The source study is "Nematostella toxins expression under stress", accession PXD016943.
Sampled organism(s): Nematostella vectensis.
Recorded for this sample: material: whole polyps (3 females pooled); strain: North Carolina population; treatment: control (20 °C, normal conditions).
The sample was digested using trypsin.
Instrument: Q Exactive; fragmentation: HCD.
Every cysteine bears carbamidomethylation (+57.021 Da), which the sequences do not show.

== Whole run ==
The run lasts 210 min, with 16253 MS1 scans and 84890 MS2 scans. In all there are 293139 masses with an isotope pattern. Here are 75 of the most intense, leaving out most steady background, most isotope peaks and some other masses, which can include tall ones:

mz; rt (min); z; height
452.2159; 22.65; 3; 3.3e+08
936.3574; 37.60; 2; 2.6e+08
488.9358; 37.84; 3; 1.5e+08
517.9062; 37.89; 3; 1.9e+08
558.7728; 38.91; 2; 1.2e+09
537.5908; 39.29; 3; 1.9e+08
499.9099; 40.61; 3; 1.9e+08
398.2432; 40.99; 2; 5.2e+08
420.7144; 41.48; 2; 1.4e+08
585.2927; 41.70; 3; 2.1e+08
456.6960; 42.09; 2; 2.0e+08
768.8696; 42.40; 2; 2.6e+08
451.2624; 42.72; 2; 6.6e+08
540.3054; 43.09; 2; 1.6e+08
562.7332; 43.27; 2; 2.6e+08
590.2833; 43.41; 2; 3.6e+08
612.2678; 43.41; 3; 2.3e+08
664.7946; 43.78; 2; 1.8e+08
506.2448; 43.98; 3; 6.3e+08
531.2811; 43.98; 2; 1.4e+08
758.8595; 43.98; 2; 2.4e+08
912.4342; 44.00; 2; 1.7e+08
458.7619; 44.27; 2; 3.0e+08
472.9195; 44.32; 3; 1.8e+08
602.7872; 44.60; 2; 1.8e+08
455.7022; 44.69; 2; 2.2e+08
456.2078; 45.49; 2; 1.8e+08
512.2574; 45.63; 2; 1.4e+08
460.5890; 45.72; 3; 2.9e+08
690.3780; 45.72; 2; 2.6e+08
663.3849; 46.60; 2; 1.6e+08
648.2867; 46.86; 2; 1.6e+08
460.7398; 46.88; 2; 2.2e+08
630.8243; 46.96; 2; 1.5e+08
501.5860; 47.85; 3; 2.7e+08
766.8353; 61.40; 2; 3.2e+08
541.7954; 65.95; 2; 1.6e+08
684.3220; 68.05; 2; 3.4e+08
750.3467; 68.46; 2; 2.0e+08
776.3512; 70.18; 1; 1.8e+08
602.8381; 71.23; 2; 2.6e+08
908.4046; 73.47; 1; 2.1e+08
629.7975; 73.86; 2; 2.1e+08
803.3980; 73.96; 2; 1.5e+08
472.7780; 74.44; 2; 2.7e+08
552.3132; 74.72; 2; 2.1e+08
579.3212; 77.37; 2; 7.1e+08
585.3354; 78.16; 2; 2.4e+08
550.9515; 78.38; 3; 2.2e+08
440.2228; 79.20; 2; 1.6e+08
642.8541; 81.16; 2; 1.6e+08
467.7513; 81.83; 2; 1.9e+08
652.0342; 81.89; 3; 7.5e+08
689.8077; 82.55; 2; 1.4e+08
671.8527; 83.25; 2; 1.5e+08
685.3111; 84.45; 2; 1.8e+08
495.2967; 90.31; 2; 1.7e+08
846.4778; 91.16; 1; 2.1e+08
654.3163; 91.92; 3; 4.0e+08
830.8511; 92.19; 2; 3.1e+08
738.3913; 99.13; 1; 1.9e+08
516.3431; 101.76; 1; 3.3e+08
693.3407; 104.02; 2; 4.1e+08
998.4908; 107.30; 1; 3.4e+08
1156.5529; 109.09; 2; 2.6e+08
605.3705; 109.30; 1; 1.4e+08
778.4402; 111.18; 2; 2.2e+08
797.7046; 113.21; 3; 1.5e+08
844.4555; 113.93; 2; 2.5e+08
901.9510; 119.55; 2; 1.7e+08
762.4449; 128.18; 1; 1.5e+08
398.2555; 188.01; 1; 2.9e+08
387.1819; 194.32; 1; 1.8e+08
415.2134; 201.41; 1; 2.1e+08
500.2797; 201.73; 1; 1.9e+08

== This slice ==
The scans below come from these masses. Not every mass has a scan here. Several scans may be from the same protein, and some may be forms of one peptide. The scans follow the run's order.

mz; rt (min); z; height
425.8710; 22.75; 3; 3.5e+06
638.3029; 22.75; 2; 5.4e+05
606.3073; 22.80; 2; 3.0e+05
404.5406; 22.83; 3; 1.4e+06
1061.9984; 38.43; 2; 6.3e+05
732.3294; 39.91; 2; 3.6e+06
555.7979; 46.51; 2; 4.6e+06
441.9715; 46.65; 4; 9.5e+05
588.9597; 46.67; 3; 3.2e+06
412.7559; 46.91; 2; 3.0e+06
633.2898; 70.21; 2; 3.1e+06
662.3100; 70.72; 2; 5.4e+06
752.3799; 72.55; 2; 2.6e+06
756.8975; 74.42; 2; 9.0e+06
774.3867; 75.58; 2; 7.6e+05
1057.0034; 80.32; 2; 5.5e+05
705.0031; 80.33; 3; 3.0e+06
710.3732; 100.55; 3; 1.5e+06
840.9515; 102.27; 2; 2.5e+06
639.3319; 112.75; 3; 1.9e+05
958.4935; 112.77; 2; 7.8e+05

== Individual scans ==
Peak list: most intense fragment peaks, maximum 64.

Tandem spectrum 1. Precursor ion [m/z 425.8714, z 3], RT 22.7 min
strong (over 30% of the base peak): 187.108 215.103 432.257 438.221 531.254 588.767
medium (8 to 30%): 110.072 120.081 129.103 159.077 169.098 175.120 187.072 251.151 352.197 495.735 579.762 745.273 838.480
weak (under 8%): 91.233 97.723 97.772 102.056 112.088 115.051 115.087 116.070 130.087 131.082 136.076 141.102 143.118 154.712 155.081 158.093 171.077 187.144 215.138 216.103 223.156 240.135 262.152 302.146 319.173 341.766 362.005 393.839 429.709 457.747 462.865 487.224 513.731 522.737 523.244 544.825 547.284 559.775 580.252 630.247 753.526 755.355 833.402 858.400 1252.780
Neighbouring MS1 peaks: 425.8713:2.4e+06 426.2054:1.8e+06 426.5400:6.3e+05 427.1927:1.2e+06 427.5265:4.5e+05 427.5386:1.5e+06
Possible identities:
1. VDADGDRDLGSR, 0.99
Source protein: protein disulfide-isomerase (NEMVEDRAFT_v1g239368, A7RMG9)
Assignments:
  175.12 y1+
  262.15 y2+
  319.17 y3+
  432.26 y4+
  547.28 y5+
  352.20 y6++
  438.22 y8++
  495.74 y9++
  531.25 y10++
  588.77 y11++
  215.10 b2+
  158.09 y1-NH3+
  302.15 y3-NH3+
  429.71 y8-NH3++
  487.22 y9-NH3++
  522.74 y10-NH3++
  579.76 y11-H2O++
  580.25 y11-NH3++
  187.11 a2+
  159.08 internal DA-CO
  187.07 internal DA
  112.09 imm R-NH3

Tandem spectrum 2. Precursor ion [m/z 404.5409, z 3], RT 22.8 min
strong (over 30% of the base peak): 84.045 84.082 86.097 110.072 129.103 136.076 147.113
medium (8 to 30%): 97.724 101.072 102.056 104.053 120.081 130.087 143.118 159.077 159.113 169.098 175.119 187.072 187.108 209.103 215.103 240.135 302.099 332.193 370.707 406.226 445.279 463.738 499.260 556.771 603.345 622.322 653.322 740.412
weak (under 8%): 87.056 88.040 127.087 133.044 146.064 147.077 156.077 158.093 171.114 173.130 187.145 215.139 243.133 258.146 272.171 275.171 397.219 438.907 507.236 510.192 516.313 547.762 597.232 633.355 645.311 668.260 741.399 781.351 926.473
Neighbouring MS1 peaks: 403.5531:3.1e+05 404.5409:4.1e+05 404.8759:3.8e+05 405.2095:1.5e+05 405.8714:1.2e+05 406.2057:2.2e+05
Possible identities:
1. VDADAHSALGQK, 0.99
Source protein: protein disulfide-isomerase (NEMVEDRAFT_v1g239368, A7RMG9)
Assignments:
  147.11 y1+
  275.17 y2+
  332.19 y3+
  445.28 y4+
  516.31 y5+
  603.35 y6+
  740.41 y7+
  370.71 y7++
  406.23 y8++
  926.47 y9+
  463.74 y9++
  499.26 y10++
  556.77 y11++
  215.10 b2+
  129.10 y1-H2O+
  130.09 y1-NH3+
  397.22 y8-H2O++
  547.76 y11-H2O++
  187.11 a2+
  258.15 a3+
  143.12 internal LG-CO
  159.08 internal SA
  171.11 internal LG
  187.07 internal DA
  209.10 internal AH
  302.10 internal DAD
  84.05 imm Q-NH3
  84.08 imm K-NH3
  86.10 imm L/I
  88.04 imm D
  101.07 imm Q
  110.07 imm H

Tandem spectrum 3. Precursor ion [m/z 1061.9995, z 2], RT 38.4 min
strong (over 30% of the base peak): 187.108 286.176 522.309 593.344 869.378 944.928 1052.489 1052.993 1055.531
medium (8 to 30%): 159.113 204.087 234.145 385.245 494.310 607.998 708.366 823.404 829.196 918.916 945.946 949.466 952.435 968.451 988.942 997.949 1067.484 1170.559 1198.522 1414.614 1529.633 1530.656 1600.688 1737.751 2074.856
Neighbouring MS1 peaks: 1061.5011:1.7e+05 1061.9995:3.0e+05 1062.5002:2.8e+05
Possible identities: no reliable match

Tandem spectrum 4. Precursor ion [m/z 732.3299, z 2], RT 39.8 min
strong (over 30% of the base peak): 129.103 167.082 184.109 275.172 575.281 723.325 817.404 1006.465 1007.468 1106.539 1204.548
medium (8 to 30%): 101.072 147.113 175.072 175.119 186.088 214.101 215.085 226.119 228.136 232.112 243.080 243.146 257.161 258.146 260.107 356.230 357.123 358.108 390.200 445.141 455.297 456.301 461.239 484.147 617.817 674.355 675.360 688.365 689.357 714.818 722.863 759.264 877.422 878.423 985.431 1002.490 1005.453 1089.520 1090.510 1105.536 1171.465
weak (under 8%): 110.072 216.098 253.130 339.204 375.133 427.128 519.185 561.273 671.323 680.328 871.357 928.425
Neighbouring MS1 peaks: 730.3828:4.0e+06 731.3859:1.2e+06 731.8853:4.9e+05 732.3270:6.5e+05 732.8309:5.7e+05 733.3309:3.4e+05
Possible identities:
1. QMDSGQELNADQK, 0.99
Source protein: Caprin-1 dimerization domain-containing protein (NEMVEDRAFT_v1g245801, A7SK30)
Assignments:
  147.11 y1+
  275.17 y2+
  390.20 y3+
  461.24 y4+
  575.28 y5+
  688.37 y6+
  817.40 y7+
  1002.49 y9+
  1089.52 y10+
  1204.55 y11+
  260.11 b2+
  375.13 b3+
  519.19 b5+
  129.10 y1-H2O+
  257.16 y2-H2O+
  258.15 y2-NH3+
  243.08 b2-NH3+
  357.12 b3-H2O+
  358.11 b3-NH3+
  445.14 b4-NH3+
  759.26 b7-NH3+
  871.36 b8-H2O+
  1171.47 b11-H2O+
  101.07 a1+
  232.11 a2+
  723.33 parent-H2O++
  186.09 internal GQ
  228.14 internal LN

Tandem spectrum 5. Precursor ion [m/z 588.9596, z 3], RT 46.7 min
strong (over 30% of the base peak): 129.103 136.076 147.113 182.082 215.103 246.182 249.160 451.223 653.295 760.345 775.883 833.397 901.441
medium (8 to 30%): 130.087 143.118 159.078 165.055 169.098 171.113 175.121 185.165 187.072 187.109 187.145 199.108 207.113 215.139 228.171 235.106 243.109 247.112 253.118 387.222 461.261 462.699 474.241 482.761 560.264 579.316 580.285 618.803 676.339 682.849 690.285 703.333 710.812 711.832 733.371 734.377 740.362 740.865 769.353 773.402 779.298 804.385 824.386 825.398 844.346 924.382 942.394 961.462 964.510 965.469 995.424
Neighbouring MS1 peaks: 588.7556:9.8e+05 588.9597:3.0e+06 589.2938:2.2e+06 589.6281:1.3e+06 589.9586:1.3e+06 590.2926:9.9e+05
Against scan 1, the neutral mass is about 489.26 Da heavier. Recurring here: scan 1's b2+. Shifted by that mass, divided by the ion's charge: scan 1's y8++ to 682.85 (y12++ here), y9++ to 740.36 (y13++ here), y10++ to 775.88 (y14++ here), y11++ to 833.40 (y15++ here).
Possible identities:
1. VDADGDRDLGSRFDVK, 0.90
Source protein: protein disulfide-isomerase (NEMVEDRAFT_v1g239368, A7RMG9)
Assignments:
  147.11 y1+
  246.18 y2+
  461.26 y8++
  682.85 y12++
  740.36 y13++
  775.88 y14++
  833.40 y15++
  215.10 b2+
  844.35 b8+
  760.35 b14++
  129.10 y1-H2O+
  130.09 y1-NH3+
  228.17 y2-H2O+
  824.39 y15-H2O++
  187.11 a2+
  740.87 y13++ isotope

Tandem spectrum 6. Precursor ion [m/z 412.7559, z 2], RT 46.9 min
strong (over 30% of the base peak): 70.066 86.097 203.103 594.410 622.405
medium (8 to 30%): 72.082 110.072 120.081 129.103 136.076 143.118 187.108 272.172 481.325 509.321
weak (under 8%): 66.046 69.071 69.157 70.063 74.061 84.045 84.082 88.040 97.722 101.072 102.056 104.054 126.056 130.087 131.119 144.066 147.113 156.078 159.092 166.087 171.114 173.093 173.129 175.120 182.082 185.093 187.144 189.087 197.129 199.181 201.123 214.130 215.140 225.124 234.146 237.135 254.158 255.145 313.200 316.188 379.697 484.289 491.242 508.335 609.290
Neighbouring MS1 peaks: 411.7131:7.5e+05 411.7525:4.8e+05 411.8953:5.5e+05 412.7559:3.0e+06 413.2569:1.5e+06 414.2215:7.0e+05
Possible identities:
1. GRVPVIPS, 0.80
Source protein: protein disulfide-isomerase (NEMVEDRAFT_v1g239368, A7RMG9), if the peptide is right
Assignments:
  203.10 y2+
  316.19 y3+
  214.13 b2+
  313.20 b3+
  509.32 b5+
  622.41 b6+
  88.04 y1-H2O+
  185.09 y2-H2O+
  481.33 a5+
  594.41 a6+
  197.13 internal VP
  70.07 imm P
  72.08 imm V
  86.10 imm L/I

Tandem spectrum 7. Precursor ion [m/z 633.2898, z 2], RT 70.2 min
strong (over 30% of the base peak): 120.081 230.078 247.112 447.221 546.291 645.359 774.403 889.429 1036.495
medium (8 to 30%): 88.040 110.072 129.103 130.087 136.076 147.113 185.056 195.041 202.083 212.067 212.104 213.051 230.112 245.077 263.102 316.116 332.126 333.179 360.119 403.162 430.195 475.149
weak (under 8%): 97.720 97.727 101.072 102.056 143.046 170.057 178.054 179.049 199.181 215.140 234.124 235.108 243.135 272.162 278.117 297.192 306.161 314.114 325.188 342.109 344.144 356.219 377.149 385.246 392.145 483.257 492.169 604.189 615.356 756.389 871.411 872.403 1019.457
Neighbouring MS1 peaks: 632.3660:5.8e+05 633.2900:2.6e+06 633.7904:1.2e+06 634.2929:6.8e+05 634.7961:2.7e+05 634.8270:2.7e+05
Possible identities:
1. DNFDEVVNGEK, 0.99
Source protein: protein disulfide-isomerase (NEMVEDRAFT_v1g239368, A7RMG9)
Assignments:
  147.11 y1+
  333.18 y3+
  447.22 y4+
  546.29 y5+
  645.36 y6+
  774.40 y7+
  889.43 y8+
  1036.50 y9+
  230.08 b2+
  377.15 b3+
  129.10 y1-H2O+
  130.09 y1-NH3+
  430.20 y4-NH3+
  756.39 y7-H2O+
  871.41 y8-H2O+
  872.40 y8-NH3+
  212.07 b2-H2O+
  213.05 b2-NH3+
  360.12 b3-NH3+
  475.15 b4-NH3+
  604.19 b5-NH3+
  88.04 a1+
  202.08 a2+
  235.11 internal FD-CO
  245.08 internal DE
  263.10 internal FD
  344.14 internal DEV
  392.15 internal FDE
  102.06 imm E
  120.08 imm F

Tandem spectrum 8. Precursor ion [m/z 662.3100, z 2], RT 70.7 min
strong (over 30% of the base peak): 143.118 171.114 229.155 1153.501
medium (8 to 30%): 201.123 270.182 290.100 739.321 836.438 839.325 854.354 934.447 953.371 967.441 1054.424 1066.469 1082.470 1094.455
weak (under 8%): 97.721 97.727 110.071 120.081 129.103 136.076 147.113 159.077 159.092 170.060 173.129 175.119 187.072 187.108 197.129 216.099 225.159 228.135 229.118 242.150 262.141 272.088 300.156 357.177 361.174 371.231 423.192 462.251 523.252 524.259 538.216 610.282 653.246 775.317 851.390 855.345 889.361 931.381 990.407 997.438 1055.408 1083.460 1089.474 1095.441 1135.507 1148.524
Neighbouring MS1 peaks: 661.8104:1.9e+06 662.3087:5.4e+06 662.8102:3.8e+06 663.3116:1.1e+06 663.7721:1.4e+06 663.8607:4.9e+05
Possible identities:
1. AVADLDESNFDK, 0.99
Source protein: protein disulfide-isomerase (NEMVEDRAFT_v1g239368, A7RMG9)
Assignments:
  147.11 y1+
  262.14 y2+
  523.25 y4+
  610.28 y5+
  739.32 y6+
  854.35 y7+
  967.44 y8+
  1082.47 y9+
  1153.50 y10+
  171.11 b2+
  242.15 b3+
  357.18 b4+
  129.10 y1-H2O+
  1135.51 y10-H2O+
  143.12 a2+
  159.08 internal AD-CO
  187.07 internal AD
  201.12 internal DL-CO
  229.12 internal DL
  300.16 internal ADL
  120.08 imm F

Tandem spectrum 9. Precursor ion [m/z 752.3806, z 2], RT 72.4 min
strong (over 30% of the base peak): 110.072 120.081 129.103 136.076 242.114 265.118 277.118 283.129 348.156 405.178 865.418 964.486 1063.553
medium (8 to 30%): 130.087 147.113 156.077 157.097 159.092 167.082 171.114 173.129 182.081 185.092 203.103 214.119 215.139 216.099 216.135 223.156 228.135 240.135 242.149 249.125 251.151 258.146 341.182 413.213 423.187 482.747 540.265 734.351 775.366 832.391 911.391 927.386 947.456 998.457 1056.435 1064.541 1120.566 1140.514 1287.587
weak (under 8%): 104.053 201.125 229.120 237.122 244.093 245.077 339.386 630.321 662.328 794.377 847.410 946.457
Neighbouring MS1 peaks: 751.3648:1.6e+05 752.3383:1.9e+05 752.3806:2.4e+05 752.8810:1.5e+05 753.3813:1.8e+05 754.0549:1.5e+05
Possible identities:
1. LLDHNNSAVVGTTY, 0.99
Source protein: Caprin-1 dimerization domain-containing protein (NEMVEDRAFT_v1g245801, A7SK30)
Assignments:
  182.08 y1+
  283.13 y2+
  540.27 y5+
  794.38 b7+
  865.42 b8+
  964.49 b9+
  482.75 b9++
  1063.55 b10+
  1120.57 b11+
  265.12 y2-H2O+
  423.19 y4-H2O+
  847.41 b8-H2O+
  947.46 b9-NH3+
  129.10 internal VG-CO
  157.10 internal VG
  171.11 internal AV
  185.09 internal TT-H2O
  201.13 internal LD-CO
  203.10 internal TT
  229.12 internal LD
  240.14 internal SAV-H2O
  258.15 internal SAV
  110.07 imm H
  136.08 imm Y

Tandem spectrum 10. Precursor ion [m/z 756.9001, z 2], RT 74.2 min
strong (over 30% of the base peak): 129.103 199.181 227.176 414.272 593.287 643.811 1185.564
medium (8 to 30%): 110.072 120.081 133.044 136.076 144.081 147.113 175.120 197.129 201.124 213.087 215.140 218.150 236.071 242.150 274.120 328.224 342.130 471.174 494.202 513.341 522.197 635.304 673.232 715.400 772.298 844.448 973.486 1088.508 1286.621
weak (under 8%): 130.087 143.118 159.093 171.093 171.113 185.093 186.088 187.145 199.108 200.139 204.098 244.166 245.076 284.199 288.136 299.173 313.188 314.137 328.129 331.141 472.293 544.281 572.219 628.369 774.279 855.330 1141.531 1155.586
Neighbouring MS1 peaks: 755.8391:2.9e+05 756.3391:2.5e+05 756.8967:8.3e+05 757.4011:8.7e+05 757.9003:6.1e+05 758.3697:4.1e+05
Possible identities:
1. LITPDEESDVPVAK, 0.99
Source protein: Caprin-1 dimerization domain-containing protein (NEMVEDRAFT_v1g245801, A7SK30)
Assignments:
  147.11 y1+
  218.15 y2+
  414.27 y4+
  513.34 y5+
  628.37 y6+
  715.40 y7+
  844.45 y8+
  973.49 y9+
  1088.51 y10+
  1185.56 y11+
  593.29 y11++
  1286.62 y12+
  643.81 y12++
  227.18 b2+
  328.22 b3+
  129.10 y1-H2O+
  130.09 y1-NH3+
  200.14 y2-H2O+
  201.12 y2-NH3+
  199.18 a2+
  143.12 internal VA-CO
  171.11 internal VA
  185.09 internal PD-CO
  187.15 internal IT-CO
  197.13 internal VP
  199.11 internal TP
  213.09 internal PD
  215.14 internal IT
  245.08 internal DE
  314.14 internal TPD
  342.13 internal PDE
  471.17 internal PDEE
  673.23 internal PDEESD

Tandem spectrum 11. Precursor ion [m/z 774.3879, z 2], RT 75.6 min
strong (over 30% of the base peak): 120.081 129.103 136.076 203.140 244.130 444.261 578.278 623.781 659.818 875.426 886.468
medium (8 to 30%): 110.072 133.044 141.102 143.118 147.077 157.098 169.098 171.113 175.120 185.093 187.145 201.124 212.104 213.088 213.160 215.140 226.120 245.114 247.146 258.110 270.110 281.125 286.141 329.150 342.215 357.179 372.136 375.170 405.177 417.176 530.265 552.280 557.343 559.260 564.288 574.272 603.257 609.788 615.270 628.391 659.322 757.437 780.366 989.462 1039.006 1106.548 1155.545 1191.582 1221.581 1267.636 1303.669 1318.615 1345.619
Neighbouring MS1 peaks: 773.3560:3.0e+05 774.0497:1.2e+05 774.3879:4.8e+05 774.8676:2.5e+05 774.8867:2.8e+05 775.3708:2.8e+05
Possible identities:
1. VGEAFKNEPNCVIA, 0.65
Source protein: protein disulfide-isomerase (NEMVEDRAFT_v1g239368, A7RMG9), if the peptide is right
Assignments:
  203.14 y2+
  1191.58 y10+
  157.10 b2+
  286.14 b3+
  357.18 b4+
  875.43 b8+
  623.78 b11++
  1345.62 b12+
  559.26 y5-NH3+
  615.27 b11-NH3++
  129.10 a2+
  258.11 internal GEA
  372.14 internal PNC
  405.18 internal GEAF
  120.08 imm F
  133.04 imm C(cam)

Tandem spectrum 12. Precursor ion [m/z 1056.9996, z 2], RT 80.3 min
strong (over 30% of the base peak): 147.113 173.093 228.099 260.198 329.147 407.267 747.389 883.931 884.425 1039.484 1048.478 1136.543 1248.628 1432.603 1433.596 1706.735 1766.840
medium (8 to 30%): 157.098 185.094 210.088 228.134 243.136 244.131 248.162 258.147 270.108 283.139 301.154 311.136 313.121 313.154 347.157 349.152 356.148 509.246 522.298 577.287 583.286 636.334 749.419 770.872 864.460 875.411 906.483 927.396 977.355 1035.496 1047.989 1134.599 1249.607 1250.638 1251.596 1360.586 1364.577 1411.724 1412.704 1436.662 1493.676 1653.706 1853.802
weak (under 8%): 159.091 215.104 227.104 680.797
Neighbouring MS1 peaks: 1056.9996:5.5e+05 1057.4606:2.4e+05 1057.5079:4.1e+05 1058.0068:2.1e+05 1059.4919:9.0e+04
Possible identities:
1. GSTTPEEYNGGRDINDFIK, 0.99
Source protein: protein disulfide-isomerase (NEMVEDRAFT_v1g239368, A7RMG9)
Assignments:
  147.11 y1+
  260.20 y2+
  407.27 y3+
  522.30 y4+
  636.33 y5+
  749.42 y6+
  864.46 y7+
  1134.60 y10+
  1248.63 y11+
  1411.72 y12+
  770.87 y13++
  1766.84 y15+
  883.93 y15++
  347.16 b4+
  1364.58 b13+
  1706.74 b16+
  1853.80 b17+
  927.40 b17++
  875.41 y15-NH3++
  228.10 b3-H2O+
  329.15 b4-H2O+
  1047.99 parent-H2O++
  1048.48 parent-NH3++
  227.10 internal PE
  228.13 internal IN
  356.15 internal PEE
  884.43 y15++ isotope

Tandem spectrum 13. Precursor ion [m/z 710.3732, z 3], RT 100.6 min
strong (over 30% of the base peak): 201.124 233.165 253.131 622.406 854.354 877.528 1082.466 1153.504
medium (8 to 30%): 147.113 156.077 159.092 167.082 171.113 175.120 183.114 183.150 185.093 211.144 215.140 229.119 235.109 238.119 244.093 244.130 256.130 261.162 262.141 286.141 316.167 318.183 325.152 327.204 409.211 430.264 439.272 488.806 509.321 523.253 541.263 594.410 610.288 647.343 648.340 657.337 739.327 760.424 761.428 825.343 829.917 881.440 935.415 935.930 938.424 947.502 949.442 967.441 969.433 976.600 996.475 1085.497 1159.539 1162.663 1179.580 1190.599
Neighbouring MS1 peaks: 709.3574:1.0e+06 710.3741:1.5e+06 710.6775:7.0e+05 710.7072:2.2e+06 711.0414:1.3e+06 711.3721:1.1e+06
Relative to scan 8, the neutral mass is about 805.49 Da heavier. Recurring here: that scan's y2+, y4+, y5+, y6+, y7+, y8+, y9+ and y10+. Moved by the same mass: scan 8's b2+ to 976.60 (b10+ here), b4+ to 1162.66 (b12+ here).
Possible identities:
1. GRVPVIPSAVADLDESNFDK, 0.99
Source protein: protein disulfide-isomerase (NEMVEDRAFT_v1g239368, A7RMG9)
Assignments:
  147.11 y1+
  262.14 y2+
  409.21 y3+
  523.25 y4+
  610.29 y5+
  739.33 y6+
  854.35 y7+
  967.44 y8+
  1082.47 y9+
  1153.50 y10+
  509.32 b5+
  622.41 b6+
  877.53 b9+
  439.27 b9++
  976.60 b10+
  488.81 b10++
  1162.66 b12+
  244.13 y2-H2O+
  430.26 b9-H2O++
  594.41 a6+
  167.08 internal PS-H2O
  171.11 internal AV
  183.15 internal IP-CO
  185.09 internal PS
  201.12 internal DL-CO
  211.14 internal IP
  229.12 internal DL
  238.12 internal PSA-H2O
  256.13 internal PSA
  286.14 internal VAD
  541.26 internal PSAVAD

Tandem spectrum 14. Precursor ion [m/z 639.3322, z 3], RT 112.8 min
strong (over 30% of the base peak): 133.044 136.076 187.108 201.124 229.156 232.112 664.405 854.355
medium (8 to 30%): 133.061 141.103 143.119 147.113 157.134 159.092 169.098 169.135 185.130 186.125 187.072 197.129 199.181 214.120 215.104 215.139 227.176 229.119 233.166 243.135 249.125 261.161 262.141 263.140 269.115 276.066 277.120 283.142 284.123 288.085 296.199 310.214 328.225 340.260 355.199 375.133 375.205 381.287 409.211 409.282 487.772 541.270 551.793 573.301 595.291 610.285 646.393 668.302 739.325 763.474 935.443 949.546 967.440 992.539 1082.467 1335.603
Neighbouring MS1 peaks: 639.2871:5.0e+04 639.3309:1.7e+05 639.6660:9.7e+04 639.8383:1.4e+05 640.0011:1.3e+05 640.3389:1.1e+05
Relative to scan 13, this peptide measures about 213.12 Da lighter. The peaks in common include that scan's y1+, y2+, y3+, y5+, y6+, y7+, y8+ and y9+. Shifted by that mass: scan 13's b5+ to 296.20 (b3+ here), b6+ to 409.28 (b4+ here), b9+ to 664.41 (b7+ here), b10+ to 763.47 (b8+ here), b12+ to 949.55 (b10+ here).
Possible identities:
1. VPVIPSAVADLDESNFDK, 0.99
Source protein: protein disulfide-isomerase (NEMVEDRAFT_v1g239368, A7RMG9)
Assignments:
  147.11 y1+
  262.14 y2+
  409.21 y3+
  610.29 y5+
  739.33 y6+
  854.36 y7+
  967.44 y8+
  1082.47 y9+
  197.13 b2+
  296.20 b3+
  409.28 b4+
  664.41 b7+
  763.47 b8+
  949.55 b10+
  646.39 b7-H2O+
  169.14 a2+
  381.29 a4+
  310.21 internal PVI
  355.20 internal PSAV

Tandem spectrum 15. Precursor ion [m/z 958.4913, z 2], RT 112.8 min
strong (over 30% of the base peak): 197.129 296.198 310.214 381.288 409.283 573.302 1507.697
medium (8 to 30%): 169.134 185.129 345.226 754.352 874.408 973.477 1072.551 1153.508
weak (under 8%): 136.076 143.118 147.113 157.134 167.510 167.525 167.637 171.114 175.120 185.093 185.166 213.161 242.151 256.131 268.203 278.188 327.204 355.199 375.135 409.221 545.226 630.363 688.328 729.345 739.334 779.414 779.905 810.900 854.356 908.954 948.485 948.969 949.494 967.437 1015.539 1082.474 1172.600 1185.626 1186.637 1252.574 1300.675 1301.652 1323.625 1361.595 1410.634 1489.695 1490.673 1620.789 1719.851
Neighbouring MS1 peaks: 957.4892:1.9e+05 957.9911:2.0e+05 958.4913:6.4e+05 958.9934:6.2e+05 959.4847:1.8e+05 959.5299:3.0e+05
Same neutral mass as scan 14, at another charge and at about the same time. The peaks in common include that scan's b2+, b3+, b4+, y1+, y6+, y7+, y8+ and y9+.
Possible identities:
1. VPVIPSAVADLDESNFDK, 0.99
Source protein: protein disulfide-isomerase (NEMVEDRAFT_v1g239368, A7RMG9)
Assignments:
  147.11 y1+
  739.33 y6+
  854.36 y7+
  967.44 y8+
  1082.47 y9+
  1153.51 y10+
  1252.57 y11+
  1323.63 y12+
  1410.63 y13+
  1507.70 y14+
  754.35 y14++
  1620.79 y15+
  810.90 y15++
  1719.85 y16+
  908.95 y17++
  197.13 b2+
  296.20 b3+
  409.28 b4+
  1489.70 y14-H2O+
  1490.67 y14-NH3+
  278.19 b3-H2O+
  169.13 a2+
  268.20 a3+
  381.29 a4+
  949.49 parent-H2O++
  143.12 internal AV-CO
  171.11 internal AV
  185.09 internal PS
  185.17 internal VI-CO
  213.16 internal VI
  242.15 internal AVA
  256.13 internal PSA
  310.21 internal PVI
  355.20 internal PSAV
Probably mixed in: IAVGSDADIVVWDPEATR (2+, m/z 957.49): y1+ 175.12, b2+ 185.13, y5+ 573.30, y6+ 688.33, b8+ 729.35, y7+ 874.41, y8+ 973.48, y9+ 1072.55, y10+ 1185.63

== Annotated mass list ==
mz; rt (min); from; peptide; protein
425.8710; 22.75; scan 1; VDADGDRDLGSR; protein disulfide-isomerase (A7RMG9)
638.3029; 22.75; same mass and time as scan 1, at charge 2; VDADGDRDLGSR; protein disulfide-isomerase (A7RMG9)
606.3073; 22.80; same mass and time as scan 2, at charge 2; VDADAHSALGQK; protein disulfide-isomerase (A7RMG9)
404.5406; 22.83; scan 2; VDADAHSALGQK; protein disulfide-isomerase (A7RMG9)
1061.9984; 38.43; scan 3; unknown; -
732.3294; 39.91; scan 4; QMDSGQELNADQK; Caprin-1 dimerization domain-containing protein (A7SK30)
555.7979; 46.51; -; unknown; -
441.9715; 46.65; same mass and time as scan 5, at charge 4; VDADGDRDLGSRFDVK; protein disulfide-isomerase (A7RMG9)
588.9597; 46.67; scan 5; VDADGDRDLGSRFDVK; protein disulfide-isomerase (A7RMG9)
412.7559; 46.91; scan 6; GRVPVIPS (uncertain); protein disulfide-isomerase (A7RMG9), if the peptide is right
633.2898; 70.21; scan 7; DNFDEVVNGEK; protein disulfide-isomerase (A7RMG9)
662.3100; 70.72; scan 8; AVADLDESNFDK; protein disulfide-isomerase (A7RMG9)
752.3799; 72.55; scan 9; LLDHNNSAVVGTTY; Caprin-1 dimerization domain-containing protein (A7SK30)
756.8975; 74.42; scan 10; LITPDEESDVPVAK; Caprin-1 dimerization domain-containing protein (A7SK30)
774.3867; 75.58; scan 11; VGEAFKNEPNCVIA (uncertain); protein disulfide-isomerase (A7RMG9), if the peptide is right
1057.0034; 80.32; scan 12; GSTTPEEYNGGRDINDFIK; protein disulfide-isomerase (A7RMG9)
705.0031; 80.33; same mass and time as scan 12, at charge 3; GSTTPEEYNGGRDINDFIK; protein disulfide-isomerase (A7RMG9)
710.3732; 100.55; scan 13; GRVPVIPSAVADLDESNFDK; protein disulfide-isomerase (A7RMG9)
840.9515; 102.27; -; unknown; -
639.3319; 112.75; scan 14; VPVIPSAVADLDESNFDK; protein disulfide-isomerase (A7RMG9)
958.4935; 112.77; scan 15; VPVIPSAVADLDESNFDK; protein disulfide-isomerase (A7RMG9)

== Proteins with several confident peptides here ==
- Scans 1, 2, 5, 7, 8, 12, 13, 14 and 15: 8 peptides of protein disulfide-isomerase (NEMVEDRAFT_v1g239368, A7RMG9). These scans cover residues 30-40, 79-94, 105-123, 133-152 and 198-209 of its 363 residues. Scans 6 and 11 may belong here too.
- Scans 4, 9 and 10: 3 peptides of Caprin-1 dimerization domain-containing protein (NEMVEDRAFT_v1g245801, A7SK30). These scans cover residues 48-60, 174-187 and 199-212 of its 452 residues.